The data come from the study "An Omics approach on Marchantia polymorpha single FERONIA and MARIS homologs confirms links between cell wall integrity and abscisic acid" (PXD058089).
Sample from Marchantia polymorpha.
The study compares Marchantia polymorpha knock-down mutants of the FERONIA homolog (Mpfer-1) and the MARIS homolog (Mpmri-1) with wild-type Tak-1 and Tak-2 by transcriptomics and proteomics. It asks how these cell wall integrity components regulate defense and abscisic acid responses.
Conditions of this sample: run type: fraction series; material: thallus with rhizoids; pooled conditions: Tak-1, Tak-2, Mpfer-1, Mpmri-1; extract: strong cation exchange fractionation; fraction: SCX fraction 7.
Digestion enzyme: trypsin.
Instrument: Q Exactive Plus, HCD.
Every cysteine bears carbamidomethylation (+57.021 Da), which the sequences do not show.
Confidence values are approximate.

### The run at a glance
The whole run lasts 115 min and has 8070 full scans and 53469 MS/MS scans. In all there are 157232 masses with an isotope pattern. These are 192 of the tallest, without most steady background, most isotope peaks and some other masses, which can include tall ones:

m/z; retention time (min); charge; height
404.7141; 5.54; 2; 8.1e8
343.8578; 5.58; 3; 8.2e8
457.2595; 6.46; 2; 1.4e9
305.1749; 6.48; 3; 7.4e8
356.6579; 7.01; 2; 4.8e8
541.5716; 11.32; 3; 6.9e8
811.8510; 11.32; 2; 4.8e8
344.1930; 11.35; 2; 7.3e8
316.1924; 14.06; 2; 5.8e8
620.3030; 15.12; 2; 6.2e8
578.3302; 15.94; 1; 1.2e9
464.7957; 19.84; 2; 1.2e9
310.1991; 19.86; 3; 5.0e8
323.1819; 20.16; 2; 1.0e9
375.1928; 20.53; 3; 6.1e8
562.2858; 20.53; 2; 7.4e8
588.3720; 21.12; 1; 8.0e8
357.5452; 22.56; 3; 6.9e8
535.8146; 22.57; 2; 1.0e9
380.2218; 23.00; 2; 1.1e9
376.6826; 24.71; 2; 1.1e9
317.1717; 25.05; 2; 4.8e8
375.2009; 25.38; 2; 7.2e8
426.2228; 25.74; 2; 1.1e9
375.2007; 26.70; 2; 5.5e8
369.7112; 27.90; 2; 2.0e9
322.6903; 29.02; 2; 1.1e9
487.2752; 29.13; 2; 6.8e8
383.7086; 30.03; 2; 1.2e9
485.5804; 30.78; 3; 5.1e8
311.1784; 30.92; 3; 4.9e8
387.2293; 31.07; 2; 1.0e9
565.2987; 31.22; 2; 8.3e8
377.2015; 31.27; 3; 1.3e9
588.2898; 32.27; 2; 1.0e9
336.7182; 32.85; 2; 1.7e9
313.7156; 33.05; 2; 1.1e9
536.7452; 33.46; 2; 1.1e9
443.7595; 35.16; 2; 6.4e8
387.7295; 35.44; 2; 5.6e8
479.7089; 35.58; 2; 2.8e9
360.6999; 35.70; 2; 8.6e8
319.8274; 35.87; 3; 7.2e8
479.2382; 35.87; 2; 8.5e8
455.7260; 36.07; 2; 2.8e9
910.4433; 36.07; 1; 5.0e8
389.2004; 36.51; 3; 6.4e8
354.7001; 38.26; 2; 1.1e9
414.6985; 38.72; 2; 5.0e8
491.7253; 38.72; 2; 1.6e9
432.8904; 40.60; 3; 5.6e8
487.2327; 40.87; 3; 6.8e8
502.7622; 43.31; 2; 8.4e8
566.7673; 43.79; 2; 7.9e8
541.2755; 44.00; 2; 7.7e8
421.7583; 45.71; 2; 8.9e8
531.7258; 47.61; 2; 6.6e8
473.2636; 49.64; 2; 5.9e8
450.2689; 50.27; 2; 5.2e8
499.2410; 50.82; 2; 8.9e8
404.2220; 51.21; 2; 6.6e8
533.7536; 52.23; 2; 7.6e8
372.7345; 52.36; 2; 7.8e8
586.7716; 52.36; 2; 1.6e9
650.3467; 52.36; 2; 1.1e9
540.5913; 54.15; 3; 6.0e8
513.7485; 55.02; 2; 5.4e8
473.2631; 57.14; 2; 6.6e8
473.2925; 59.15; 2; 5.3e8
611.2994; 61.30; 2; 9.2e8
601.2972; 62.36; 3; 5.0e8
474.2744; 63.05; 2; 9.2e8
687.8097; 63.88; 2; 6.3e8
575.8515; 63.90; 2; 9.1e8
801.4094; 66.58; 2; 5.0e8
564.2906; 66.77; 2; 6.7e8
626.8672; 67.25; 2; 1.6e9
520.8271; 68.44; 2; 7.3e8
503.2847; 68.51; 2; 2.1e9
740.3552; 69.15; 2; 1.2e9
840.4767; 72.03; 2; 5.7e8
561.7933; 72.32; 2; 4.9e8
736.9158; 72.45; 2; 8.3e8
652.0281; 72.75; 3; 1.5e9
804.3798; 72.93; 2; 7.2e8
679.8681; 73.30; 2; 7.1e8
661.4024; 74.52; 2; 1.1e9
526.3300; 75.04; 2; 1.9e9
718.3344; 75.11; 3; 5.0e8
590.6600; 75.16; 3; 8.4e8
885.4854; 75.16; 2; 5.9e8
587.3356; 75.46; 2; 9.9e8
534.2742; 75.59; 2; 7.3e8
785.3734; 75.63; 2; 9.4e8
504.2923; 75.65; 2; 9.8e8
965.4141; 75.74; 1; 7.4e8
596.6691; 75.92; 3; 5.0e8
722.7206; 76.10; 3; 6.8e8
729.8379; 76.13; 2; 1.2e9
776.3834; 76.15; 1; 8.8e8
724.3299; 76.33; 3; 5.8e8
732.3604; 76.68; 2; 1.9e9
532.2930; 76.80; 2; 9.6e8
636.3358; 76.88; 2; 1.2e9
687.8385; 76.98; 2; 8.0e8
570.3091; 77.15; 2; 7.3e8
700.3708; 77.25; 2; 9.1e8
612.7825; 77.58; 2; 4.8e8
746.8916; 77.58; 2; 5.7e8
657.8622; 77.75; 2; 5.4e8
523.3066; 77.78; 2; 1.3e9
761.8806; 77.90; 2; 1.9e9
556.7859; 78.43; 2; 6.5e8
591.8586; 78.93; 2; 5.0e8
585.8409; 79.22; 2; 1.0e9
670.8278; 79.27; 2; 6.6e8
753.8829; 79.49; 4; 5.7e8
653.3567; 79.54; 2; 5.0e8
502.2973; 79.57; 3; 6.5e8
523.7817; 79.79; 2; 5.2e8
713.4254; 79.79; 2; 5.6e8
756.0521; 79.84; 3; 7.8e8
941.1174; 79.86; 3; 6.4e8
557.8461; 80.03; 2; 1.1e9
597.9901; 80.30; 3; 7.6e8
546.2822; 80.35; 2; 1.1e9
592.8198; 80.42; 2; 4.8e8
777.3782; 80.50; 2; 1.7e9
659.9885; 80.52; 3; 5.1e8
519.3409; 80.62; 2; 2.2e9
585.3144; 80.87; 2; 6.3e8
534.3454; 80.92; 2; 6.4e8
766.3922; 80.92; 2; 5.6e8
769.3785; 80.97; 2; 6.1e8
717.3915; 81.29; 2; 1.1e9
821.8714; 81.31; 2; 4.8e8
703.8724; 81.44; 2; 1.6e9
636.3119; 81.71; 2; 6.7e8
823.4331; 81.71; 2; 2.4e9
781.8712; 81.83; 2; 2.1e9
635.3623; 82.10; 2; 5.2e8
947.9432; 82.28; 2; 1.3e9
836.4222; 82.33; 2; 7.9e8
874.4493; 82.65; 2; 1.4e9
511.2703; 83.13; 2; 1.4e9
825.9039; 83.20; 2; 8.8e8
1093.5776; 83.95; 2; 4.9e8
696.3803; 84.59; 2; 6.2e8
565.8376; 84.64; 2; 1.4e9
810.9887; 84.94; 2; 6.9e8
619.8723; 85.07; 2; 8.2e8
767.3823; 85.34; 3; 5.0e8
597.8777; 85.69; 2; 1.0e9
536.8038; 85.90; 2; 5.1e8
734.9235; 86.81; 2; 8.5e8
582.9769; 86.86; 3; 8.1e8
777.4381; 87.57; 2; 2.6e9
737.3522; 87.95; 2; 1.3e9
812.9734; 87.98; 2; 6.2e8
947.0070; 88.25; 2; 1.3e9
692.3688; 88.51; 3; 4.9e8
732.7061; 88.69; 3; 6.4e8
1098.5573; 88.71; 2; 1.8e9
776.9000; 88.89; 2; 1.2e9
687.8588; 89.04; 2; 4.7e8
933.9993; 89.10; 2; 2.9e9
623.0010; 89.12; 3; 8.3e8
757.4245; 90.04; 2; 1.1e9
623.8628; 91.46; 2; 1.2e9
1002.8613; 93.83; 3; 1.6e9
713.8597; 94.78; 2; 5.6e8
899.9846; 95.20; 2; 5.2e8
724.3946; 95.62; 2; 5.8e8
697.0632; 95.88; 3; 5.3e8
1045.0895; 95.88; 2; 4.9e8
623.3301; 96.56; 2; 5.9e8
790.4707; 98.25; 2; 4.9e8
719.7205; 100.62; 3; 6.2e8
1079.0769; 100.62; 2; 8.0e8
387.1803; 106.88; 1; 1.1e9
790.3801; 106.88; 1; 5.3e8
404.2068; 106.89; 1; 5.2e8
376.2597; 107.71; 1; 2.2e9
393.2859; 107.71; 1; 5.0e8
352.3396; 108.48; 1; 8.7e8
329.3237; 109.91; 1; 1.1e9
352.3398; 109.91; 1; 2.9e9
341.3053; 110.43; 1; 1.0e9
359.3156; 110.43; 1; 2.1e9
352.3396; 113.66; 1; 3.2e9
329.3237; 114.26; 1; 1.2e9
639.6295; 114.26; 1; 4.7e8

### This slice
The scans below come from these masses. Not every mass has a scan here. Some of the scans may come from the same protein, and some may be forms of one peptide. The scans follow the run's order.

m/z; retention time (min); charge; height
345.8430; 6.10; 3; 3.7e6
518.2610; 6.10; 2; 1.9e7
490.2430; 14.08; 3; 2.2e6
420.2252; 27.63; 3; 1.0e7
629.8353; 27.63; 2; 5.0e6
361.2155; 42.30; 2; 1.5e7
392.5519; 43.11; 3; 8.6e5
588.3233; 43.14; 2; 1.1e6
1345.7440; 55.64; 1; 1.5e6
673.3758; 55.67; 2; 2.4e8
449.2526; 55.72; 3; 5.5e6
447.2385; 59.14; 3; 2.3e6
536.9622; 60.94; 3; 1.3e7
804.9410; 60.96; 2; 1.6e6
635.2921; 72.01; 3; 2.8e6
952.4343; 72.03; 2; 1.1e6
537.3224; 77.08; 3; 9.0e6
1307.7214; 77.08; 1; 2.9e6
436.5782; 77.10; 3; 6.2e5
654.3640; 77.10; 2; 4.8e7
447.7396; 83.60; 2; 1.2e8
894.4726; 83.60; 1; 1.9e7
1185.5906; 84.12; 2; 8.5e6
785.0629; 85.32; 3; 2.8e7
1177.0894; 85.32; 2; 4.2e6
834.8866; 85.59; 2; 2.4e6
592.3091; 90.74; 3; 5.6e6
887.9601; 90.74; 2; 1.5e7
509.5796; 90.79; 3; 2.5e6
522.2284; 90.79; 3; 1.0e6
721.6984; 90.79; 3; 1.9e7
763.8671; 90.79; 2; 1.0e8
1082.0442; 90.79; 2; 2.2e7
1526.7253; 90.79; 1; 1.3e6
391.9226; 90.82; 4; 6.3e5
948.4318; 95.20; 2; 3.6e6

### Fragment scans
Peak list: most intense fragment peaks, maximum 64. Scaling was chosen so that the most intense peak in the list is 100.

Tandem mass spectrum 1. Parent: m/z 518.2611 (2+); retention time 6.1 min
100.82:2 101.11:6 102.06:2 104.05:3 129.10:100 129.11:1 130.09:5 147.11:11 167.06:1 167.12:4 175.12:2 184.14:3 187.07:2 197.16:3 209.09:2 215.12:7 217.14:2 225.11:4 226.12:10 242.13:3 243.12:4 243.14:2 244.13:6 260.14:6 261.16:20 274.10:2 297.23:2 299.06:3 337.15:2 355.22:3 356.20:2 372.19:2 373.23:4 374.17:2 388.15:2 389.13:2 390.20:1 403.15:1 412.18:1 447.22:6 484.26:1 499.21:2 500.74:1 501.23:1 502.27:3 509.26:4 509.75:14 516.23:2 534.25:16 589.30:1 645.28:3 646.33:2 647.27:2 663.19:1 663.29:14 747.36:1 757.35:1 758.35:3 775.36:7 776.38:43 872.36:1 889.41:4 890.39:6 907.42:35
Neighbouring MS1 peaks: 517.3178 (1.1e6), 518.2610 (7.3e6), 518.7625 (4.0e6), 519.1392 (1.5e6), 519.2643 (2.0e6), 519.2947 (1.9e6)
Top candidate: KMLESGENK
Estimated confidence: almost certain
Assigned peaks: 101.11: a1, 102.06: Imm-E, 104.05: Imm-M, 129.10: y1-H2O, 130.09: y1-NH3, 147.11: y1, 187.07: internal-GE, 242.13: b2-H2O, 243.12: b2-NH3, 244.13: y2-NH3, 260.14: b2, 261.16: y2, 274.10: internal-ESG, 355.22: b3-H2O, 356.20: b3-NH3, 372.19: y3-H2O, 373.23: b3, 374.17: internal-MLE, 388.15: internal-SGEN, 390.20: y3, 403.15: internal-ESGE, 447.22: y4, 484.26: b4-H2O, 502.27: b4, 509.26: prec-H2O^2, 509.75: prec-NH3^2, 534.25: y5, 589.30: b5, 645.28: y6-H2O, 646.33: b6, 663.29: y6, 757.35: b7-H2O, 775.36: b7, 776.38: y7, 889.41: b8, 890.39: y8-NH3, 907.42: y8

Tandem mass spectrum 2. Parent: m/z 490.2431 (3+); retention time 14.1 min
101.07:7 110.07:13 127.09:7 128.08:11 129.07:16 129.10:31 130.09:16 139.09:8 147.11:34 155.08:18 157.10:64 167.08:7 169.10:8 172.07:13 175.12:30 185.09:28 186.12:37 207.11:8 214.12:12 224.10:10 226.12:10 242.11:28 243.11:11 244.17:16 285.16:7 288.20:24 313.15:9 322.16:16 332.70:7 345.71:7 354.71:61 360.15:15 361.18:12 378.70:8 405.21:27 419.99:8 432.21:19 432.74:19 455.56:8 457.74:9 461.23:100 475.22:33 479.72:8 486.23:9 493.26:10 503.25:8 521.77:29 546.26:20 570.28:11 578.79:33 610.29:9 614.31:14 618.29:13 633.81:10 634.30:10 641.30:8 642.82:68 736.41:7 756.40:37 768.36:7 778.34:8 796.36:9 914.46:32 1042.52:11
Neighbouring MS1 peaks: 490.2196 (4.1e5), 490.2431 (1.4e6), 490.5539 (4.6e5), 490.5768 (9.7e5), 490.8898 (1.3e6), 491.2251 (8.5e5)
Top candidate: SPGANGAGTPRPGSDK
Estimated confidence: almost certain
Assigned peaks: 101.07: internal-GA-CO, 127.09: internal-PG-CO, 129.07: internal-GA, 129.10: y1-H2O, 130.09: y1-NH3, 147.11: y1, 155.08: internal-PG, 157.10: a2, 167.08: b2-H2O, 172.07: internal-NG, 185.09: b2, 214.12: a3, 224.10: b3-H2O, 226.12: internal-PGA, 242.11: b3, 243.11: internal-GAN, 285.16: a4, 313.15: b4, 378.70: y7^2, 457.74: y9^2, 461.23: y15^3, 475.22: b11-NH3^2, 493.26: y10^2, 503.25: y5, 521.77: y11^2, 570.28: y12-NH3^2, 578.79: y12^2, 610.29: internal-PRPGSD, 614.31: y13^2, 633.81: y14-H2O^2, 634.30: y14-NH3^2, 642.82: y14^2, 756.40: y7, 914.46: y9, 1042.52: y11

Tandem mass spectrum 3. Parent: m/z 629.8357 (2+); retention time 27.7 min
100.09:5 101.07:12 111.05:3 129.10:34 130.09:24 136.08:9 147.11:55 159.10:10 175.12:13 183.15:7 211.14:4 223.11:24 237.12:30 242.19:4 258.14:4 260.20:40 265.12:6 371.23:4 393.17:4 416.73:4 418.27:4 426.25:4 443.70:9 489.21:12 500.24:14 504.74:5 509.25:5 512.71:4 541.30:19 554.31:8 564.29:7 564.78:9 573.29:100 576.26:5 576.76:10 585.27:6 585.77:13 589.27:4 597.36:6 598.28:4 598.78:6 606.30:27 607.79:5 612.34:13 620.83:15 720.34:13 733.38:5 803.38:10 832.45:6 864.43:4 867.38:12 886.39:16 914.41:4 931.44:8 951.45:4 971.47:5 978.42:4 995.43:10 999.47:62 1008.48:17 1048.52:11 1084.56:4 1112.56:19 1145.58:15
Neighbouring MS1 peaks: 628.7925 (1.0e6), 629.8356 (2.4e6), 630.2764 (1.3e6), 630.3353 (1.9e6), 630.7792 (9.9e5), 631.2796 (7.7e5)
Top candidate: IPTDRETGEIK
Estimated confidence: almost certain
Assigned peaks: 129.10: y1-H2O, 130.09: y1-NH3, 147.11: y1, 183.15: a2, 211.14: b2, 242.19: y2-H2O, 260.20: y2, 371.23: y3-H2O, 416.73: y7^2, 500.24: b9^2, 564.29: y10-H2O^2, 564.78: y10-NH3^2, 573.29: y10^2, 620.83: prec-H2O^2, 832.45: y7, 971.47: a9, 999.47: b9, 1048.52: y9, 1084.56: a10, 1112.56: b10, 1145.58: y10
Probably co-isolated: TYQM(ox)NPGNYR (2+), giving 175.12: y1, 265.12: b2, 393.17: b3, 509.25: y4, 606.30: y5, 720.34: y6, 867.38: y7, 995.43: y8

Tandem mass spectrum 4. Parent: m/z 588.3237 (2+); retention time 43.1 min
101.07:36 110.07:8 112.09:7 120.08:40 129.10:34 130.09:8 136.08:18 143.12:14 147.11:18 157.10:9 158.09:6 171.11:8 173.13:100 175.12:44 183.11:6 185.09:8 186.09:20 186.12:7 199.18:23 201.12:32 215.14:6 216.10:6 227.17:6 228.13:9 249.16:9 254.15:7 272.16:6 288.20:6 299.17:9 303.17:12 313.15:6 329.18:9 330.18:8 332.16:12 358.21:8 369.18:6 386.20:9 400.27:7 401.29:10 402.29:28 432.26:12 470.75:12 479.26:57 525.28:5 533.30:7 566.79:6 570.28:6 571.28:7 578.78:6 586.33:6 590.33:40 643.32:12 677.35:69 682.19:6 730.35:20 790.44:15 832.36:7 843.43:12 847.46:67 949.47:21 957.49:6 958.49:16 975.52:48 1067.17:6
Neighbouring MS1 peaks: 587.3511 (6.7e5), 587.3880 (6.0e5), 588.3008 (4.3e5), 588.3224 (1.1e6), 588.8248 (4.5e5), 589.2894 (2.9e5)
Top candidate: TVQGLSGTGSLR
Estimated confidence: almost certain
Assigned peaks: 101.07: Imm-Q, 112.09: Imm-R-NH3, 143.12: internal-GL-CO, 158.09: y1-NH3, 171.11: internal-GL, 173.13: a2, 175.12: y1, 183.11: b2-H2O, 186.09: internal-QG, 201.12: b2, 216.10: internal-GTG, 228.13: internal-VQ, 288.20: y2, 299.17: internal-QGL, 329.18: b3, 330.18: y7-H2O^2, 358.21: y3-NH3, 369.18: b4-NH3, 386.20: b4, 432.26: y4, 479.26: y10-H2O^2, 533.30: y5, 590.33: y6, 677.35: y7, 790.44: y8, 847.46: y9, 958.49: y10-NH3, 975.52: y10

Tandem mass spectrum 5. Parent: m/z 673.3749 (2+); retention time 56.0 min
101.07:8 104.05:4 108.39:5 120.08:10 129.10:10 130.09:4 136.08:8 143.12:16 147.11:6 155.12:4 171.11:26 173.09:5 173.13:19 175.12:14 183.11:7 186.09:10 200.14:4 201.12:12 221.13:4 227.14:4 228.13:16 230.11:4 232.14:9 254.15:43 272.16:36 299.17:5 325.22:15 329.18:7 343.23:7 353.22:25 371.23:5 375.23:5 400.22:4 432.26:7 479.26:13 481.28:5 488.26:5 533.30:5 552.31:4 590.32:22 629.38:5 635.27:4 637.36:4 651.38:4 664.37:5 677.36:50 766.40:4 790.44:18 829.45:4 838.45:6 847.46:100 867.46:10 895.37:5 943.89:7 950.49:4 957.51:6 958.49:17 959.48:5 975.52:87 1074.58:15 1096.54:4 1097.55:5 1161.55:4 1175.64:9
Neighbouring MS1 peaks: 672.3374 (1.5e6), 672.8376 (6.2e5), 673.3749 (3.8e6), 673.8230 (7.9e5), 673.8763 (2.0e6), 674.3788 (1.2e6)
Relative to scan 4, the neutral mass is about 170.10 Da heavier. Shared peaks include that scan's y1, y4, y5, y6, y7, y8, y9 and y10. Shifted by that mass: that scan's b2 to 371.23 (b4 here).
Top candidate: VATVQGLSGTGSLR
Estimated confidence: almost certain
Assigned peaks: 101.07: Imm-Q, 143.12: a2, 171.11: b2, 173.09: internal-AT, 173.13: internal-TV-CO, 175.12: y1, 183.11: internal-TV-H2O, 186.09: internal-QG, 200.14: internal-VQ-CO, 201.12: internal-TV, 228.13: internal-VQ, 254.15: b3-H2O, 272.16: b3, 299.17: internal-QGL, 329.18: internal-TVQ, 343.23: a4, 353.22: b4-H2O, 371.23: b4, 375.23: y3, 400.22: internal-ATVQ, 432.26: y4, 479.26: y10-H2O^2, 481.28: b5-H2O, 488.26: y10^2, 533.30: y5, 590.32: y6, 651.38: b7-H2O, 664.37: prec-H2O^2, 677.36: y7, 790.44: y8, 829.45: y9-H2O, 847.46: y9, 957.51: y10-H2O, 958.49: y10-NH3, 975.52: y10, 1074.58: y11, 1175.64: y12

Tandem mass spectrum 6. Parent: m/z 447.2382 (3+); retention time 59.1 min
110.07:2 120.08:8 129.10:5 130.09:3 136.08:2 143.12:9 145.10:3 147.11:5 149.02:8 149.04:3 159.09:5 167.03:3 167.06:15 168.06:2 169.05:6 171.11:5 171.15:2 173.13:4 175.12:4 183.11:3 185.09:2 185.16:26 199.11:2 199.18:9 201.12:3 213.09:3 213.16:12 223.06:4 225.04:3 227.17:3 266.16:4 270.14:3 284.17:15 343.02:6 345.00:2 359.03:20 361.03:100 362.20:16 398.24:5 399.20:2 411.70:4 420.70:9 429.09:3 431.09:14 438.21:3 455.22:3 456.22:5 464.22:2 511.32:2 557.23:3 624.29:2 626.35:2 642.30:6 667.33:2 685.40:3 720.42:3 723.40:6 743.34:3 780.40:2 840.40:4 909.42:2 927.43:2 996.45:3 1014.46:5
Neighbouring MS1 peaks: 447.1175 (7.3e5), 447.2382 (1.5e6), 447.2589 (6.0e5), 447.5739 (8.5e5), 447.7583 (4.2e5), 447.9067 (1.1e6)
Top candidate: VLISSPTWGN(deam)HK
Estimated confidence: almost certain
Assigned peaks: 110.07: Imm-H, 129.10: y1-H2O, 130.09: y1-NH3, 147.11: y1, 159.09: Imm-W, 185.16: a2, 213.16: b2, 266.16: y2-H2O, 284.17: y2, 399.20: y3, 411.70: y7-H2O^2, 420.70: y7^2, 438.21: y4-H2O, 455.22: y8-H2O^2, 456.22: y4, 464.22: y8^2, 557.23: internal-PTWGN(deam), 642.30: y5, 743.34: y6, 840.40: y7, 909.42: y8-H2O, 927.43: y8, 996.45: y9-H2O, 1014.46: y9

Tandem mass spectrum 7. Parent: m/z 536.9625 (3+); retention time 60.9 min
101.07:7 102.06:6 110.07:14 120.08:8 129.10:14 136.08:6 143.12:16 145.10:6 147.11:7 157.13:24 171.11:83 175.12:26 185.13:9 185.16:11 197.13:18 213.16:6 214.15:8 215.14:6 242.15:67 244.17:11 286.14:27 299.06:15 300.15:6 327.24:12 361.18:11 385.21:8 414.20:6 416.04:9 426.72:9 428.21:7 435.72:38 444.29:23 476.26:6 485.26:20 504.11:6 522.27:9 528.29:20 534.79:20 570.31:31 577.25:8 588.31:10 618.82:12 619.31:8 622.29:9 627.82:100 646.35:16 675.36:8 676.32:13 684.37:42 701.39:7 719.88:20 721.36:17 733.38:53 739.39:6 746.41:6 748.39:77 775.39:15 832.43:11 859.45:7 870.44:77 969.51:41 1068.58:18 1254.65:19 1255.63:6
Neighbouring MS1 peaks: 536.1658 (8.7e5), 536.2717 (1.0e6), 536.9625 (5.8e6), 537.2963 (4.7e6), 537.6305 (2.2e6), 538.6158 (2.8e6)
Top candidate: IGAIN(deam)AVVHSSDVAVR
Estimated confidence: almost certain
Assigned peaks: 110.07: Imm-H, 143.12: a2, 157.13: internal-AI-CO, 171.11: b2, 175.12: y1, 185.13: internal-AI, 214.15: a3, 242.15: b3, 286.14: internal-N(deam)AV, 300.15: internal-AIN(deam), 385.21: internal-N(deam)AVV, 426.72: y8-H2O^2, 435.72: y8^2, 444.29: y4, 476.26: y9-H2O^2, 485.26: y9^2, 534.79: y10^2, 570.31: y11^2, 618.82: y12-H2O^2, 619.31: y12-NH3^2, 627.82: y12^2, 646.35: y6, 675.36: y13-H2O^2, 684.37: y13^2, 719.88: y14^2, 733.38: y7, 739.39: y15-H2O^2, 748.39: y15^2, 870.44: y8, 969.51: y9, 1068.58: y10, 1254.65: y12

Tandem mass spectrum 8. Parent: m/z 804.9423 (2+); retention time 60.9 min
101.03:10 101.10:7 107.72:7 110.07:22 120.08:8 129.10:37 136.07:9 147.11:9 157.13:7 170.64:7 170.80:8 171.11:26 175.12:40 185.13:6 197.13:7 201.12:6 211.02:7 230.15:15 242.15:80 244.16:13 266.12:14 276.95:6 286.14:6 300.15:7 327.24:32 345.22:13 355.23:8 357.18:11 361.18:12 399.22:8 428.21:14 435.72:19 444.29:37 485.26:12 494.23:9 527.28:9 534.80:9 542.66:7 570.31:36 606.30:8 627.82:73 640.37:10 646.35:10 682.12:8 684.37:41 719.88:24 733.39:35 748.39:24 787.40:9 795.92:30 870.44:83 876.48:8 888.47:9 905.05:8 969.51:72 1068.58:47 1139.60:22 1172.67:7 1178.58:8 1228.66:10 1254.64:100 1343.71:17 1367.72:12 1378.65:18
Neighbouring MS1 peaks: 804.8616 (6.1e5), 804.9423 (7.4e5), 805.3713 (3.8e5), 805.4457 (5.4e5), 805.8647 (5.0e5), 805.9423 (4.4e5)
The same neutral mass as scan 7, at another charge and at about the same time. Shared peaks include that scan's y10, y10^2, y11^2, y12, y12^2, y13^2, y14^2 and y15^2.
Top candidate: IGAIN(deam)AVVHSSDVAVR
Estimated confidence: almost certain
Assigned peaks: 110.07: Imm-H, 157.13: internal-AI-CO, 171.11: b2, 175.12: y1, 185.13: internal-AI, 242.15: b3, 286.14: internal-N(deam)AV, 300.15: internal-AIN(deam), 327.24: a4, 345.22: y3, 355.23: b4, 357.18: internal-GAIN(deam), 399.22: internal-IN(deam)AV, 435.72: y8^2, 444.29: y4, 485.26: y9^2, 534.80: y10^2, 570.31: y11^2, 627.82: y12^2, 640.37: b7, 646.35: y6, 684.37: y13^2, 719.88: y14^2, 733.39: y7, 748.39: y15^2, 795.92: prec-H2O^2, 870.44: y8, 876.48: b9, 969.51: y9, 1068.58: y10, 1139.60: y11, 1254.64: y12, 1367.72: y13

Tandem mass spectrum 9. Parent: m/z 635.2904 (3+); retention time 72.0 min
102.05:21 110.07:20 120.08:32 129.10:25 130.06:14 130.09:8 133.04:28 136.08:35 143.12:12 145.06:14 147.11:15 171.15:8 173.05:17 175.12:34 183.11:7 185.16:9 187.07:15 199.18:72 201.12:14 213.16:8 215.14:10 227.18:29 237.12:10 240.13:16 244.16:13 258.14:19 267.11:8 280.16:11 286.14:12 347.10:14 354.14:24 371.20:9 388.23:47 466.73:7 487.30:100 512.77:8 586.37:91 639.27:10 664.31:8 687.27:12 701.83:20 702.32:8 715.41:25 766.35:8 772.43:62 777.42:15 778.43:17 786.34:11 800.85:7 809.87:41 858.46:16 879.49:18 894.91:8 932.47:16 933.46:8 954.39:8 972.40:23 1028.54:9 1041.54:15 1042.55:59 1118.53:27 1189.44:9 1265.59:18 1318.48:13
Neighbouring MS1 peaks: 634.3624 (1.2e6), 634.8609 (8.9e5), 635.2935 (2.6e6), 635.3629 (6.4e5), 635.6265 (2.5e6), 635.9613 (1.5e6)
Top candidate: N(deam)GLSEHFGECGEVVNVR
Estimated confidence: almost certain
Assigned peaks: 102.05: Imm-E, 110.07: Imm-H, 120.08: Imm-F, 133.04: Imm-C(cam), 145.06: a2, 173.05: b2, 175.12: y1, 183.11: internal-LS-H2O, 187.07: internal-GE, 201.12: internal-LS, 258.14: a3, 267.11: internal-EH, 286.14: b3, 347.10: internal-GEC, 354.14: internal-SEH, 371.20: y3-NH3, 388.23: y3, 466.73: y8^2, 487.30: y4, 586.37: y5, 639.27: b6, 701.83: y12^2, 715.41: y6, 766.35: y13^2, 772.43: y7, 786.34: b7, 800.85: y14-H2O^2, 809.87: y14^2, 894.91: y16^2, 932.47: y8, 954.39: b9-H2O, 972.40: b9, 1118.53: y10, 1265.59: y11

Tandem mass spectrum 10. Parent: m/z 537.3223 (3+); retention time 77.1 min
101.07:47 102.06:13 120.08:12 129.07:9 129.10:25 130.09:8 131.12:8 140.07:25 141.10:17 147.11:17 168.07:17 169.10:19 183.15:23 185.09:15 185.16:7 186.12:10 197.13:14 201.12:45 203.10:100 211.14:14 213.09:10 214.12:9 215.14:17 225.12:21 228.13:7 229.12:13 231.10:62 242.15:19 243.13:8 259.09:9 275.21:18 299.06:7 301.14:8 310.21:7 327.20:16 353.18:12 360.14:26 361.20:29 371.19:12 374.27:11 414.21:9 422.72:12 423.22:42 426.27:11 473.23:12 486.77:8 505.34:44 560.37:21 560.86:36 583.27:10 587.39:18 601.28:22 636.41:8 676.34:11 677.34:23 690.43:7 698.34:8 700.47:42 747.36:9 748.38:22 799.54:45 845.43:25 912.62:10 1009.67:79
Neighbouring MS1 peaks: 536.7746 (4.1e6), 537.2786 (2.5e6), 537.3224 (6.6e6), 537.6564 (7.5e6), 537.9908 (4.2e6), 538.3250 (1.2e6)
Top candidate: TEELQPLVLNVVKK
Estimated confidence: almost certain
Assigned peaks: 101.07: Imm-Q, 102.06: Imm-E, 129.10: y1-H2O, 130.09: y1-NH3, 147.11: y1, 183.15: internal-PL-CO, 186.12: internal-NV-CO, 203.10: a2, 211.14: internal-PL, 213.09: b2-H2O, 214.12: internal-NV, 215.14: internal-EL-CO, 225.12: internal-EL-H2O, 228.13: internal-LN, 231.10: b2, 242.15: internal-LQ, 243.13: internal-EL, 259.09: internal-EE, 275.21: y2, 310.21: internal-PLV, 327.20: internal-VLN, 353.18: internal-ELQ-H2O, 360.14: b3, 371.19: internal-ELQ, 374.27: y3, 426.27: internal-VLNV, 473.23: b4, 505.34: y9^2, 560.86: y10-NH3^2, 583.27: b5-H2O, 587.39: y5, 601.28: b5, 636.41: internal-PLVLNV, 690.43: y12^2, 698.34: b6, 700.47: y6, 799.54: y7, 912.62: y8, 1009.67: y9

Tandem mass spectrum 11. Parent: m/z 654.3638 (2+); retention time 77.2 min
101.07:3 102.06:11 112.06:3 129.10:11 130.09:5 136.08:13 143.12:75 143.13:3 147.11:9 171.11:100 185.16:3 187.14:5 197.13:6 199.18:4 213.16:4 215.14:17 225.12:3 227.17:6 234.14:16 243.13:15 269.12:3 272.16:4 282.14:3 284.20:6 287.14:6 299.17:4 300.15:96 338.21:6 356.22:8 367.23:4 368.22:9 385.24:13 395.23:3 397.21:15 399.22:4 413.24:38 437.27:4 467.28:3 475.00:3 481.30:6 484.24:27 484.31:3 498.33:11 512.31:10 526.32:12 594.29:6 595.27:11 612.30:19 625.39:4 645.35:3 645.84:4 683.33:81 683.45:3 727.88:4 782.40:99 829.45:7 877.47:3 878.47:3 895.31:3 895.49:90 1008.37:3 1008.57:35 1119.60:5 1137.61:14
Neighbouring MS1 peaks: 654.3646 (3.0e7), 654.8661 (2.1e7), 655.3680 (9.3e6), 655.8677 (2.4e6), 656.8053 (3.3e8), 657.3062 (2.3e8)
Top candidate: GLEILVAQSYSK
Estimated confidence: almost certain
Assigned peaks: 101.07: Imm-Q, 102.06: Imm-E, 129.10: y1-H2O, 130.09: y1-NH3, 136.08: Imm-Y, 143.12: a2, 147.11: y1, 171.11: b2, 185.16: internal-LV-CO, 199.18: internal-IL-CO, 213.16: internal-LV, 215.14: internal-LE-CO, 225.12: internal-LE-H2O, 227.17: internal-IL, 234.14: y2, 243.13: internal-LE, 269.12: internal-AQS-H2O, 272.16: a3, 282.14: b3-H2O, 284.20: internal-LVA, 287.14: internal-AQS, 299.17: internal-VAQ, 300.15: b3, 338.21: internal-LEI-H2O, 356.22: internal-LEI, 385.24: a4, 395.23: b4-H2O, 397.21: y3, 413.24: b4, 484.24: y4, 498.33: a5, 526.32: b5, 594.29: y5-H2O, 595.27: y5-NH3, 612.30: y5, 625.39: b6, 645.35: prec-H2O^2, 645.84: prec-NH3^2, 683.33: y6, 782.40: y7, 877.47: y8-H2O, 878.47: y8-NH3, 895.49: y8, 1008.57: y9, 1119.60: y10-H2O, 1137.61: y10

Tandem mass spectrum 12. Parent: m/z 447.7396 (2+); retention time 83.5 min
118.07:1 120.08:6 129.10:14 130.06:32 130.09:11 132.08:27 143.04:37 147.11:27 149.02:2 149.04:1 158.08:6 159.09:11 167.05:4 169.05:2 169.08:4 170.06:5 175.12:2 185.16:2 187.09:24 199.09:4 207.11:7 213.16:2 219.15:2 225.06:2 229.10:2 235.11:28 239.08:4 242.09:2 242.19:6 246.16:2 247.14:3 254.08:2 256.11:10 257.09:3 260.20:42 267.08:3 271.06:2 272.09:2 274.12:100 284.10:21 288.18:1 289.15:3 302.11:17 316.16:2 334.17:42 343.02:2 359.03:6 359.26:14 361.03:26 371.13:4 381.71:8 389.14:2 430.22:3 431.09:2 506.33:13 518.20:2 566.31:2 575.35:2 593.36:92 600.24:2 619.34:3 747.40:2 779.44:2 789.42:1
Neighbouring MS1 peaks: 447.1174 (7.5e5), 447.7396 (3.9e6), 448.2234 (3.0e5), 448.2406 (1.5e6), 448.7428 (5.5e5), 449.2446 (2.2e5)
Top candidate: DWSFVLK
Estimated confidence: almost certain
Assigned peaks: 120.08: Imm-F, 129.10: y1-H2O, 130.09: y1-NH3, 147.11: y1, 159.09: Imm-W, 185.16: internal-VL-CO, 207.11: internal-SF-CO, 213.16: internal-VL, 219.15: internal-FV-CO, 235.11: internal-SF, 242.19: y2-H2O, 247.14: internal-FV, 260.20: y2, 274.12: a2, 284.10: b2-H2O, 288.18: y5-H2O^2, 302.11: b2, 316.16: internal-SFV-H2O, 334.17: internal-SFV, 359.26: y3, 371.13: b3-H2O, 381.71: y6-NH3^2, 389.14: b3, 506.33: y4, 518.20: b4-H2O, 575.35: y5-H2O, 593.36: y5, 779.44: y6

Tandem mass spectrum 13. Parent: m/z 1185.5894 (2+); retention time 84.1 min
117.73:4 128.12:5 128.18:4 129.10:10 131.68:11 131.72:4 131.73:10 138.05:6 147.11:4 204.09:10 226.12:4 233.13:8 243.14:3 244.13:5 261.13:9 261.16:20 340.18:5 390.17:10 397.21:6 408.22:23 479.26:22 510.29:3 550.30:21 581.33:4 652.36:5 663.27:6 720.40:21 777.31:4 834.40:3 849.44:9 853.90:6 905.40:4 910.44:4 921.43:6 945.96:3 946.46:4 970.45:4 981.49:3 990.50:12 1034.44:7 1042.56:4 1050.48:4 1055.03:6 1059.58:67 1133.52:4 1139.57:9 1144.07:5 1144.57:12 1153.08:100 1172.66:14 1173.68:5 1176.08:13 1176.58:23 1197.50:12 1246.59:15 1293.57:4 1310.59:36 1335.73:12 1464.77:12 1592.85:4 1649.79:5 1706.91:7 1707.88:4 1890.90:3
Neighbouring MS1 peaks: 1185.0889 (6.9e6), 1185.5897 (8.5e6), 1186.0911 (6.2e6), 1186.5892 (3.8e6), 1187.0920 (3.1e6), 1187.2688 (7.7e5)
Top candidate: M(ox)LESGENKEYLPIEGLAAFNK selected as M+1
Estimated confidence: almost certain
Assigned peaks: 129.10: y1-H2O, 147.11: y1, 233.13: a2, 243.14: y2-H2O, 244.13: y2-NH3, 261.13: b2, 261.16: y2, 340.18: internal-PIE, 390.17: b3, 397.21: internal-PIEG, 408.22: y3, 479.26: y4, 510.29: internal-PIEGL, 550.30: y5, 581.33: internal-PIEGLA, 663.27: b6, 720.40: y7, 777.31: b7, 849.44: y8, 853.90: b15^2, 905.40: b8, 910.44: b16^2, 945.96: b17^2, 946.46: b17^2 13C, 970.45: b9-CH4SO, 990.50: y18^2, 1034.44: b9, 1042.56: y10-NH3, 1059.58: y10, 1153.08: prec-CH4SO^2, 1172.66: y11, 1176.08: prec-H2O^2, 1176.58: prec-NH3^2, 1197.50: b10, 1246.59: b11-CH4SO, 1293.57: b11-NH3, 1310.59: b11, 1335.73: y12, 1464.77: y13, 1706.91: y15, 1890.90: b17

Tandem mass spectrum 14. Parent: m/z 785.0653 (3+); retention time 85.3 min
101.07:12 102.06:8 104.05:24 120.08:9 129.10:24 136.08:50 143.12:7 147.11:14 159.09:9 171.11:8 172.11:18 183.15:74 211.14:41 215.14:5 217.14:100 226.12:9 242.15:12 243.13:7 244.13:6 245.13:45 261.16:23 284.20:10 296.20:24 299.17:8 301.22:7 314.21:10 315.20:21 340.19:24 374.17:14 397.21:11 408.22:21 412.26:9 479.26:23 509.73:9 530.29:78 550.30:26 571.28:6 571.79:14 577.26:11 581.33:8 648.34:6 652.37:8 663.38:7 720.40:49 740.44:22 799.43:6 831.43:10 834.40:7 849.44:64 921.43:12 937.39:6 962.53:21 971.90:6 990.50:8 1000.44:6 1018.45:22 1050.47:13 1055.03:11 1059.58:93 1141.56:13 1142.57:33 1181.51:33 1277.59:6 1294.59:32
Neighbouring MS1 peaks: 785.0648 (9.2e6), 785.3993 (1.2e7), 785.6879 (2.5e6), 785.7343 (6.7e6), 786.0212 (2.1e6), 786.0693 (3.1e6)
Top candidate: MLESGENKEYLPIEGLAAFNK
Estimated confidence: almost certain
Assigned peaks: 102.06: Imm-E, 104.05: Imm-M, 120.08: Imm-F, 129.10: y1-H2O, 136.08: Imm-Y, 143.12: internal-GL-CO, 147.11: y1, 171.11: internal-GL, 183.15: internal-LP-CO, 211.14: internal-LP, 215.14: internal-LE-CO, 217.14: a2, 242.15: internal-GLA, 243.13: internal-LE, 244.13: y2-NH3, 245.13: b2, 261.16: y2, 340.19: internal-PIE, 374.17: b3, 397.21: internal-PIEG, 408.22: y3, 479.26: y4, 509.73: b9^2, 530.29: y10^2, 550.30: y5, 581.33: internal-PIEGLA, 663.38: y6, 720.40: y7, 831.43: y8-H2O, 849.44: y8, 962.53: y9, 990.50: y18^2, 1000.44: b9-H2O, 1018.45: b9, 1055.03: y19^2, 1059.58: y10, 1181.51: b10, 1294.59: b11

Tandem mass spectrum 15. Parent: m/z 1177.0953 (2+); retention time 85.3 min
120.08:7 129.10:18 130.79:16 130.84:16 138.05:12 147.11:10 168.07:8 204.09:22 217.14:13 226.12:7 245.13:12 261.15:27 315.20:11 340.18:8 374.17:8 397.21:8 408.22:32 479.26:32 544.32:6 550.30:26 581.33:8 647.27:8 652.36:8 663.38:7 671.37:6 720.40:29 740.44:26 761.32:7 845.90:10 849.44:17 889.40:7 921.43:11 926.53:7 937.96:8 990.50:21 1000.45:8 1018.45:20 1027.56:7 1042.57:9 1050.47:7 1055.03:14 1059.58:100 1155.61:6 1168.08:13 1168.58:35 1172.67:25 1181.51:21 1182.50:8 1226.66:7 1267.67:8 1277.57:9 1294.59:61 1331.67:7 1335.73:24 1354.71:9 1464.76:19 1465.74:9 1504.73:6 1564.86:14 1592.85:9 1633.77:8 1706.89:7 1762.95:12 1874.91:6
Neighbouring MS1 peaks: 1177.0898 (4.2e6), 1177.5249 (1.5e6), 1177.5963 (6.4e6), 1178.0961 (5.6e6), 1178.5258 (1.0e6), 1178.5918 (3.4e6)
Same neutral mass as scan 14, at another charge and at about the same time. Shared peaks include scan 14's y4, y5, y6, y7, y8, y10, y18^2 and y19^2.
Top candidate: MLESGENKEYLPIEGLAAFNK
Estimated confidence: almost certain
Assigned peaks: 120.08: Imm-F, 129.10: y1-H2O, 147.11: y1, 217.14: a2, 245.13: b2, 261.15: y2, 340.18: internal-PIE, 374.17: b3, 397.21: internal-PIEG, 408.22: y3, 479.26: y4, 550.30: y5, 581.33: internal-PIEGLA, 647.27: b6, 663.38: y6, 720.40: y7, 761.32: b7, 845.90: b15^2, 849.44: y8, 889.40: b8, 937.96: b17^2, 990.50: y18^2, 1000.45: b9-H2O, 1018.45: b9, 1042.57: y10-NH3, 1055.03: y19^2, 1059.58: y10, 1168.08: prec-H2O^2, 1168.58: prec-NH3^2, 1172.67: y11, 1181.51: b10, 1277.57: b11-NH3, 1294.59: b11, 1335.73: y12, 1464.76: y13, 1504.73: b13, 1592.85: y14, 1633.77: b14, 1706.89: y15, 1874.91: b17

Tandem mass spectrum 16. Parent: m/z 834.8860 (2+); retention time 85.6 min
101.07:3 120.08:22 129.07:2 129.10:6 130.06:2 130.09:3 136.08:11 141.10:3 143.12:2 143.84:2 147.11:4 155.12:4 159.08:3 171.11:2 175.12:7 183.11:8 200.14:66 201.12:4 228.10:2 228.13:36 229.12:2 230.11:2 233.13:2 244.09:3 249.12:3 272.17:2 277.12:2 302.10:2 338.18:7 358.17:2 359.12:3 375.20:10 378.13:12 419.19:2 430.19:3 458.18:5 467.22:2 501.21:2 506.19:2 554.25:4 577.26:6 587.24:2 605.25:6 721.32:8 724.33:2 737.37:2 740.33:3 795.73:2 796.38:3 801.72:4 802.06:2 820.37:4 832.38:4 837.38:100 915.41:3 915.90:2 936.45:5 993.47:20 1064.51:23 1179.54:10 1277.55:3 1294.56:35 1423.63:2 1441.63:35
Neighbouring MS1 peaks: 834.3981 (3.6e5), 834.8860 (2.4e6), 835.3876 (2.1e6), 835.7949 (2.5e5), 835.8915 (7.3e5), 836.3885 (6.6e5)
Top candidate: NIFN(deam)DAGVPWSEYR
Estimated confidence: almost certain
Assigned peaks: 101.07: internal-AG-CO, 120.08: Imm-F, 129.07: internal-AG, 136.08: Imm-Y, 175.12: y1, 200.14: a2, 228.13: b2, 244.09: internal-DAG, 302.10: internal-N(deam)DA, 338.18: y2, 358.17: b3-NH3, 359.12: internal-N(deam)DAG, 375.20: b3, 378.13: internal-FN(deam)D, 467.22: y3, 554.25: y4, 577.26: a5, 587.24: b5-H2O, 605.25: b5, 721.32: y12^2, 740.33: y5, 820.37: y6-NH3, 832.38: b8, 837.38: y6, 936.45: y7, 993.47: y8, 1064.51: y9, 1179.54: y10, 1294.56: y11, 1423.63: y12-H2O, 1441.63: y12

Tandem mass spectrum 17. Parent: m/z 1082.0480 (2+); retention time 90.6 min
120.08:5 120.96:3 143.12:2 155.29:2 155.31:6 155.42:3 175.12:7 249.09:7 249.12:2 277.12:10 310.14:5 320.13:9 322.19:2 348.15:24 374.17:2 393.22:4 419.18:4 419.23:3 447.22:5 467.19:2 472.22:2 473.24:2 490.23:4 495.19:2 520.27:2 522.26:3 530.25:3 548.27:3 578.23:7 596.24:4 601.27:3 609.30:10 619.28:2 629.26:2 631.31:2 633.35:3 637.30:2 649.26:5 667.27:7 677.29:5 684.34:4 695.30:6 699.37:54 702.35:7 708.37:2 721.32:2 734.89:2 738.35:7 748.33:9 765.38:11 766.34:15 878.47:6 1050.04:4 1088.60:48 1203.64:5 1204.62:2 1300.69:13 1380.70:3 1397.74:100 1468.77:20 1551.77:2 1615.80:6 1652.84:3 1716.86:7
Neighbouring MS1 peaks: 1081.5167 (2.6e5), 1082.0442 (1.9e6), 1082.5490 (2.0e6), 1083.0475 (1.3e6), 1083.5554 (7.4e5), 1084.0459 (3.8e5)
Top candidate: FEAVTM(ox)APPDPILGVSEAFR
Estimated confidence: almost certain
Assigned peaks: 120.08: Imm-F, 175.12: y1, 249.09: internal-TM(ox), 249.12: a2, 277.12: b2, 310.14: internal-PPD, 320.13: internal-TM(ox)A, 322.19: y2, 348.15: b3, 393.22: y3, 447.22: b4, 520.27: a5, 522.26: y4, 530.25: b5-H2O, 548.27: b5, 609.30: y5, 631.31: b6-CH4SO, 633.35: internal-PPDPIL, 677.29: b6-H2O, 695.30: b6, 699.37: y13^2, 702.35: b7-CH4SO, 708.37: y6, 734.89: y14^2, 738.35: a7, 748.33: b7-H2O, 765.38: y7, 766.34: b7, 878.47: y8, 1050.04: prec-CH4SO^2, 1088.60: y10, 1203.64: y11, 1300.69: y12, 1397.74: y13, 1468.77: y14, 1615.80: y15, 1716.86: y16

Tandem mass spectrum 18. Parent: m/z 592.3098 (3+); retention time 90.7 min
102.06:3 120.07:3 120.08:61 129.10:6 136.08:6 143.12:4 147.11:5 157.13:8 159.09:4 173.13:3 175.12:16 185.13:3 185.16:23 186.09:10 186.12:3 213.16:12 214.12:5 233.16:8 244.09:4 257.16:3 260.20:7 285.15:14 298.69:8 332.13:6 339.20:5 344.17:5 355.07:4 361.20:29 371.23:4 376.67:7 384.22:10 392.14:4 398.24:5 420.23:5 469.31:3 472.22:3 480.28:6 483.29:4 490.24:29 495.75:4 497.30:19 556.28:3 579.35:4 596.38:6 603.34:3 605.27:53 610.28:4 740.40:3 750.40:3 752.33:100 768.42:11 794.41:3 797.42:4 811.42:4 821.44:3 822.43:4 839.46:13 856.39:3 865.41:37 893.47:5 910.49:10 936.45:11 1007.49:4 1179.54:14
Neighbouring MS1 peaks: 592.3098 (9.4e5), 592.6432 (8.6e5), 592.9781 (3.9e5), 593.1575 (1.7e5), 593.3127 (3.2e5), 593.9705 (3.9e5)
Top candidate: IVANVVGDAALFDEWR
Estimated confidence: almost certain
Assigned peaks: 102.06: Imm-E, 120.08: Imm-F, 157.13: internal-AL-CO, 159.09: Imm-W, 175.12: y1, 185.13: internal-AL, 185.16: a2, 186.09: internal-AN, 186.12: internal-NV-CO, 213.16: b2, 214.12: internal-NV, 244.09: internal-GDA, 285.15: internal-VAN, 344.17: y2-NH3, 361.20: y2, 376.67: y5^2, 384.22: internal-VANV, 392.14: internal-FDE, 398.24: b4, 469.31: a5, 472.22: y3-H2O, 480.28: b5-NH3, 490.24: y3, 497.30: b5, 579.35: b6-NH3, 596.38: b6, 605.27: y4, 750.40: b8-H2O, 752.33: y5, 768.42: b8, 821.44: b9-H2O, 822.43: b9-NH3, 839.46: b9, 865.41: y6, 893.47: b10-NH3, 910.49: b10, 936.45: y7, 1007.49: y8, 1179.54: y10

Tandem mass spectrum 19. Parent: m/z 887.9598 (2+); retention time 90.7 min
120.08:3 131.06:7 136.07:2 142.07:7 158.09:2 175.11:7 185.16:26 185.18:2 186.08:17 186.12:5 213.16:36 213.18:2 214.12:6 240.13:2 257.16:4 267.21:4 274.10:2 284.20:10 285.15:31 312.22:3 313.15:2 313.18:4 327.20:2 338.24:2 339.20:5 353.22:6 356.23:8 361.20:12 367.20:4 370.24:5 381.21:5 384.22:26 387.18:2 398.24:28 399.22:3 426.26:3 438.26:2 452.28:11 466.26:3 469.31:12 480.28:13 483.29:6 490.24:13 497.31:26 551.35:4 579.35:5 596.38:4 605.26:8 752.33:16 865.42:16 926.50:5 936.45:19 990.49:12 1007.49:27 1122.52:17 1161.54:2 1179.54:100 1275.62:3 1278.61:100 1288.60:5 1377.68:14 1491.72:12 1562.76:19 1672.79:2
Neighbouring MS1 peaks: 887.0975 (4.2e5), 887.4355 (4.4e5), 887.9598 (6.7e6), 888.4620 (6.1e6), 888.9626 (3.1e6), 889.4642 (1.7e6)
Same neutral mass as scan 18, in a different charge state and at about the same time. Recurring here: scan 18's y2, y3, y4, y5, y6, y7, y8 and y10.
Top candidate: IVANVVGDAALFDEWR
Estimated confidence: almost certain
Assigned peaks: 120.08: Imm-F, 214.12: internal-NV, 284.20: b3, 285.15: internal-VAN, 361.20: y2, 370.24: a4, 381.21: b4-NH3, 384.22: internal-VANV, 398.24: b4, 469.31: a5, 480.28: b5-NH3, 490.24: y3, 497.31: b5, 579.35: b6-NH3, 596.38: b6, 605.26: y4, 752.33: y5, 865.42: y6, 936.45: y7, 1007.49: y8, 1122.52: y9, 1179.54: y10, 1278.61: y11, 1377.68: y12, 1491.72: y13, 1562.76: y14

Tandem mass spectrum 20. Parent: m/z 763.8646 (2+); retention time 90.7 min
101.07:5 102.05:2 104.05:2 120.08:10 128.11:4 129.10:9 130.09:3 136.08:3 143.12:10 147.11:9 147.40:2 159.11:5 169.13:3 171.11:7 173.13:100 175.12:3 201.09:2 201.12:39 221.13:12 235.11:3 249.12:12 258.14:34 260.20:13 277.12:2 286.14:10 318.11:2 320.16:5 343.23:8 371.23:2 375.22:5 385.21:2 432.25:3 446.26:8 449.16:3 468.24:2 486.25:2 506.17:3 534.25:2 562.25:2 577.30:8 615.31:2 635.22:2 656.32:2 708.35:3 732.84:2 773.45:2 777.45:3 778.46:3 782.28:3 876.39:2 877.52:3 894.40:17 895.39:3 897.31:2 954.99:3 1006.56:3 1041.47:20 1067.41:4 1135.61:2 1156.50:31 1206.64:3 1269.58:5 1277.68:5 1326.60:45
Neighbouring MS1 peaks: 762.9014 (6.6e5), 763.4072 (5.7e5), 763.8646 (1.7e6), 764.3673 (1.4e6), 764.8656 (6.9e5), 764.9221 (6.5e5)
Top candidate: TVGLDFEGMMADIK
Estimated confidence: almost certain
Assigned peaks: 102.05: Imm-E, 104.05: Imm-M, 120.08: Imm-F, 129.10: y1-H2O, 130.09: y1-NH3, 143.12: internal-GL-CO, 147.11: y1, 171.11: internal-GL, 173.13: a2, 201.12: b2, 249.12: internal-FE-CO, 258.14: b3, 260.20: y2, 277.12: internal-FE, 286.14: internal-GLD, 318.11: internal-EGM, 343.23: a4, 371.23: b4, 375.22: y3, 385.21: internal-VGLD, 446.26: y4, 449.16: internal-DFEG, 468.24: b5-H2O, 486.25: b5, 577.30: y5, 615.31: b6-H2O, 708.35: y6, 876.39: y8-H2O, 894.40: y8, 1041.47: y9, 1156.50: y10, 1269.58: y11, 1326.60: y12

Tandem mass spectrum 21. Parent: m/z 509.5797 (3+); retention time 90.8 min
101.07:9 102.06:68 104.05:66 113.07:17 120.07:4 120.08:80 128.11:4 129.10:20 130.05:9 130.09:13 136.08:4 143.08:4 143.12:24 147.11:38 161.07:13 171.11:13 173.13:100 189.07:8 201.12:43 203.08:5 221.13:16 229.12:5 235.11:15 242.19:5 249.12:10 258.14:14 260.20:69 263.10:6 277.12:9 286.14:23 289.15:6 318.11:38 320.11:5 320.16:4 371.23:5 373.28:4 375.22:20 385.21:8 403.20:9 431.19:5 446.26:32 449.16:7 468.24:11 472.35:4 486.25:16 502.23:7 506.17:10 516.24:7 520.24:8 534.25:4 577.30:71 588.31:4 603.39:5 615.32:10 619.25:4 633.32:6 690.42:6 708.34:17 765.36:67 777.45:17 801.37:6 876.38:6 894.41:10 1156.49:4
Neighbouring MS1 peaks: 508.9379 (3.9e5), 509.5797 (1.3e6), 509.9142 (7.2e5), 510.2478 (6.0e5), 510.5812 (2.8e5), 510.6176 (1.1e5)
Same neutral mass as scan 20, in a different charge state and at about the same time. The peaks in common include scan 20's y1, y2, y3, y4, y5, y6, y8 and y10.
Top candidate: TVGLDFEGMMADIK
Estimated confidence: almost certain
Assigned peaks: 102.06: Imm-E, 104.05: Imm-M, 120.08: Imm-F, 129.10: y1-H2O, 130.09: y1-NH3, 143.12: internal-GL-CO, 147.11: y1, 161.07: internal-GM-CO, 171.11: internal-GL, 173.13: a2, 189.07: internal-GM, 201.12: b2, 203.08: internal-MA, 229.12: internal-LD, 235.11: internal-DF-CO, 242.19: y2-H2O, 258.14: b3, 260.20: y2, 263.10: internal-DF, 277.12: internal-FE, 286.14: internal-GLD, 289.15: y5^2, 318.11: internal-EGM, 320.11: internal-GMM, 371.23: b4, 375.22: y3, 385.21: internal-VGLD, 431.19: internal-MADI, 446.26: y4, 468.24: b5-H2O, 486.25: b5, 577.30: y5, 615.32: b6-H2O, 633.32: b6, 708.34: y6, 765.36: y7, 801.37: b8-H2O, 894.41: y8, 1156.49: y10
Probably co-isolated: TFAAEEVSSMVLIK (3+), giving 249.12: b2, 320.16: b3, 373.28: y3, 472.35: y4, 520.24: b5, 603.39: y5, 690.42: y6, 777.45: y7

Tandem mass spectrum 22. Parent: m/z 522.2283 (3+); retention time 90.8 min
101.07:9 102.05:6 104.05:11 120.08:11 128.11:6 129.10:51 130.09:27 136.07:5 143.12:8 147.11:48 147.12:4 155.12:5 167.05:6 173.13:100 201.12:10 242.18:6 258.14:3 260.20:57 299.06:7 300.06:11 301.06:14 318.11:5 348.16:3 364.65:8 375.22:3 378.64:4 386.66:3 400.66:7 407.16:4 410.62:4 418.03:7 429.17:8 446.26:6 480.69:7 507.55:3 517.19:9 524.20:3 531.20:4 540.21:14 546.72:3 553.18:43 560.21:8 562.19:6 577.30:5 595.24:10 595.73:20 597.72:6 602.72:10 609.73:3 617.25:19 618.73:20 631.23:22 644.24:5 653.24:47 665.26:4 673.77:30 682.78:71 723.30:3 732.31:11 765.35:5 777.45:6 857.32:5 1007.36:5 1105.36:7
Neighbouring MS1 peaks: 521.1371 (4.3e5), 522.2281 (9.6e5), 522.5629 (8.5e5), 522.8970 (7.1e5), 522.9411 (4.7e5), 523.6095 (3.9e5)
Compared with scan 21, this peptide measures about 37.95 Da heavier. Shared peaks include scan 21's b2, b3, y1, y2, y3, y4, y5 and y7.
Top candidate: TVGLDFEGMMADIK with a calcium ion in place of two protons (+37.947 Da); the site is not settled
Estimated confidence: highly likely
Assigned peaks: 104.05: Imm-M, 120.08: Imm-F, 129.10: y1-H2O, 130.09: y1-NH3, 147.11: y1, 173.13: a2, 201.12: b2, 242.18: y2-H2O, 258.14: b3, 260.20: y2, 318.11: internal-MAD, 375.22: y3, 446.26: y4, 531.20: y9-H2O^2, 540.21: y9^2, 577.30: y5, 597.72: y10^2, 673.77: y12-H2O^2, 682.78: y12^2, 723.30: y13-H2O^2, 732.31: y13^2, 765.35: y7, 857.32: b8

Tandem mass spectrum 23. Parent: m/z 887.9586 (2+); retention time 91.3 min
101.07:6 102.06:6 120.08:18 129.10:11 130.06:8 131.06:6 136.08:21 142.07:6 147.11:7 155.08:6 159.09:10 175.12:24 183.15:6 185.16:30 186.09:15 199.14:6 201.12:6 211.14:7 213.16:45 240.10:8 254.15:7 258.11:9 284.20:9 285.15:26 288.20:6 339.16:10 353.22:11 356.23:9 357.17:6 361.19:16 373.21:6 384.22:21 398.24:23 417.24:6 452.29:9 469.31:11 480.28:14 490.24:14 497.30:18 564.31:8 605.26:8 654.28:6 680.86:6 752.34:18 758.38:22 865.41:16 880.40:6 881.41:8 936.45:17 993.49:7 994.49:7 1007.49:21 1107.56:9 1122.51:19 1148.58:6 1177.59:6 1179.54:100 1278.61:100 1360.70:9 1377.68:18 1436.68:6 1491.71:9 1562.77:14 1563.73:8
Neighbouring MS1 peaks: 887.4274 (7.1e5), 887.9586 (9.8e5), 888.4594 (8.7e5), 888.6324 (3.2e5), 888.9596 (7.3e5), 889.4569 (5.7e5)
Same precursor as scan 19. The peaks in common include that scan's y7, y8, y9, y10, y11, y12, y13 and y14.
Top candidate: IVANVVGDAALFDEWR
Estimated confidence: almost certain
Assigned peaks: 102.06: Imm-E, 120.08: Imm-F, 159.09: Imm-W, 175.12: y1, 185.16: a2, 186.09: internal-AN, 199.14: internal-VV, 213.16: b2, 258.11: internal-DAA, 284.20: b3, 285.15: internal-VAN, 361.19: y2, 384.22: internal-VANV, 398.24: b4, 469.31: a5, 480.28: b5-NH3, 490.24: y3, 497.30: b5, 605.26: y4, 752.34: y5, 865.41: y6, 936.45: y7, 1007.49: y8, 1122.51: y9, 1179.54: y10, 1278.61: y11, 1377.68: y12, 1491.71: y13, 1562.77: y14

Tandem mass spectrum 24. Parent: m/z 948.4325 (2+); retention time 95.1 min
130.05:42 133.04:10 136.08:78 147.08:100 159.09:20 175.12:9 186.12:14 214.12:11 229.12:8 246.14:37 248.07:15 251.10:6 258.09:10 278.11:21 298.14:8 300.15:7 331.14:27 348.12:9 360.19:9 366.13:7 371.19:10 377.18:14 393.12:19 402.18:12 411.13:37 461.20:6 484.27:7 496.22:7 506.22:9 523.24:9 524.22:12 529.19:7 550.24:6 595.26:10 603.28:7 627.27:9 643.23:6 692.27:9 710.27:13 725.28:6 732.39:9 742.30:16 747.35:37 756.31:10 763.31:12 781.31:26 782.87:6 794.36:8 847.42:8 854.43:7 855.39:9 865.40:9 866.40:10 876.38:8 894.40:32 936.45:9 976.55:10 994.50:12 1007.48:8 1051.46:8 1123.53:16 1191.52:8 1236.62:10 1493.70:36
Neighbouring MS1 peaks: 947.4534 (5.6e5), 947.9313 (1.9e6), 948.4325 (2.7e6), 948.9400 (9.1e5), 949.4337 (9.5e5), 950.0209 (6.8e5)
Top candidate: CSYLADAIIDSYYNVQ selected as M+1
Estimated confidence: almost certain
Assigned peaks: 130.05: y1-NH3, 133.04: a1, 136.08: Imm-Y, 147.08: y1, 186.12: internal-NV-CO, 214.12: internal-NV, 229.12: y2-NH3, 246.14: y2, 248.07: b2, 251.10: internal-SY, 278.11: internal-YN, 300.15: internal-LAD, 348.12: internal-DSY-H2O, 360.19: y3, 366.13: internal-DSY, 371.19: internal-LADA, 377.18: internal-YNV, 393.12: b3-H2O, 411.13: b3, 496.22: a4, 506.22: y4-NH3, 523.24: y4, 524.22: b4, 529.19: internal-DSYY, 595.26: b5, 692.27: b6-H2O, 710.27: b6, 756.31: y6-NH3, 763.31: b7-H2O, 781.31: b7, 876.38: b8-H2O, 894.40: b8, 1007.48: b9, 1191.52: b11-H2O

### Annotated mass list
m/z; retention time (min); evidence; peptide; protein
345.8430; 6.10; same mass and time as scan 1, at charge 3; KMLESGENK; Aspartate aminotransferase (A0AAF6ARD4)
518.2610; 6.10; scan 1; KMLESGENK; Aspartate aminotransferase (A0AAF6ARD4)
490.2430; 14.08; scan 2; SPGANGAGTPRPGSDK; RRM domain-containing protein (A0A176VZS7)
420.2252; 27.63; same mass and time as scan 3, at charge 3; IPTDRETGEIK; RRM domain-containing protein (A0A176VZS7)
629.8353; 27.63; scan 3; IPTDRETGEIK; RRM domain-containing protein (A0A176VZS7)
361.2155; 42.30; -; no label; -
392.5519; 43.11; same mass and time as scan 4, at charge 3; TVQGLSGTGSLR; Aspartate aminotransferase (A0AAF6ARD4)
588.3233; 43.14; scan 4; TVQGLSGTGSLR; Aspartate aminotransferase (A0AAF6ARD4)
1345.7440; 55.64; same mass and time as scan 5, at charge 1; VATVQGLSGTGSLR; Aspartate aminotransferase (A0AAF6ARD4)
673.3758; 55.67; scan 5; VATVQGLSGTGSLR; Aspartate aminotransferase (A0AAF6ARD4)
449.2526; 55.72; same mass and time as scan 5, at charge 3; VATVQGLSGTGSLR; Aspartate aminotransferase (A0AAF6ARD4)
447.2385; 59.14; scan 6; VLISSPTWGN(deam)HK; Aspartate aminotransferase (A0AAF6ARD4)
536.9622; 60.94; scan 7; IGAIN(deam)AVVHSSDVAVR; Aspartate aminotransferase (A0AAF6ARD4)
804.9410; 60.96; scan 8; IGAIN(deam)AVVHSSDVAVR; Aspartate aminotransferase (A0AAF6ARD4)
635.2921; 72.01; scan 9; N(deam)GLSEHFGECGEVVNVR; RRM domain-containing protein (A0A176VZS7)
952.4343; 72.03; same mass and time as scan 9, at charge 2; N(deam)GLSEHFGECGEVVNVR; RRM domain-containing protein (A0A176VZS7)
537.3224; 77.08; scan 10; TEELQPLVLNVVKK; Aspartate aminotransferase (A0AAF6ARD4)
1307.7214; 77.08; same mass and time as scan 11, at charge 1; GLEILVAQSYSK; Aspartate aminotransferase (A0AAF6ARD4)
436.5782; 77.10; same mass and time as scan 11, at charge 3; GLEILVAQSYSK; Aspartate aminotransferase (A0AAF6ARD4)
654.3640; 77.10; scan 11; GLEILVAQSYSK; Aspartate aminotransferase (A0AAF6ARD4)
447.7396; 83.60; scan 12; DWSFVLK; Aspartate aminotransferase (A0AAF6ARD4)
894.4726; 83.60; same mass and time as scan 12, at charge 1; DWSFVLK; Aspartate aminotransferase (A0AAF6ARD4)
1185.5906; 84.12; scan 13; M(ox)LESGENKEYLPIEGLAAFNK selected as M+1; Aspartate aminotransferase (A0AAF6ARD4)
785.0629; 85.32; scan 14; MLESGENKEYLPIEGLAAFNK; Aspartate aminotransferase (A0AAF6ARD4)
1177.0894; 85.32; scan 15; MLESGENKEYLPIEGLAAFNK; Aspartate aminotransferase (A0AAF6ARD4)
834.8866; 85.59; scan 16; NIFN(deam)DAGVPWSEYR; Aspartate aminotransferase (A0AAF6ARD4)
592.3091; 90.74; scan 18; IVANVVGDAALFDEWR; Aspartate aminotransferase (A0AAF6ARD4)
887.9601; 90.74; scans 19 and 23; IVANVVGDAALFDEWR; Aspartate aminotransferase (A0AAF6ARD4)
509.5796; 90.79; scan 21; TVGLDFEGMMADIK; Aspartate aminotransferase (A0AAF6ARD4)
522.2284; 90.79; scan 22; TVGLDFEGMMADIK with a calcium ion in place of two protons (+37.947 Da) (unlocalised); Aspartate aminotransferase (A0AAF6ARD4)
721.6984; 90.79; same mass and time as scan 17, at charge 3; FEAVTM(ox)APPDPILGVSEAFR; Aspartate aminotransferase (A0AAF6ARD4)
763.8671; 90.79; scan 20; TVGLDFEGMMADIK; Aspartate aminotransferase (A0AAF6ARD4)
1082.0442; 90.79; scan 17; FEAVTM(ox)APPDPILGVSEAFR; Aspartate aminotransferase (A0AAF6ARD4)
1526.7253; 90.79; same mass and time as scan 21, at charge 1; TVGLDFEGMMADIK; Aspartate aminotransferase (A0AAF6ARD4)
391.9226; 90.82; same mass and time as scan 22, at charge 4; TVGLDFEGMMADIK with a calcium ion in place of two protons (+37.947 Da); the site is not settled; Aspartate aminotransferase (A0AAF6ARD4)
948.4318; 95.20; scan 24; CSYLADAIIDSYYNVQ selected as M+1; Aspartate aminotransferase (A0AAF6ARD4)

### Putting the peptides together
- Scans 1, 4, 5, 6, 7, 8, 10, 11, 12, 13, 14, 15, 16, 17, 18, 19, 20, 21, 22, 23 and 24: 14 peptides of Aspartate aminotransferase (Mp_1g17920, A0AAF6ARD4). These scans cover residues 103-122, 139-152, 156-177, 196-209, 224-249, 255-268, 337-348, 357-372, 395-410, 440-446 and 488-503 of its 503 residues.
- Scans 2, 3 and 9: 3 peptides of RRM domain-containing protein (AXG93_3040s1150, A0A176VZS7). These scans cover residues 392-407 and 425-452 of its 570 residues.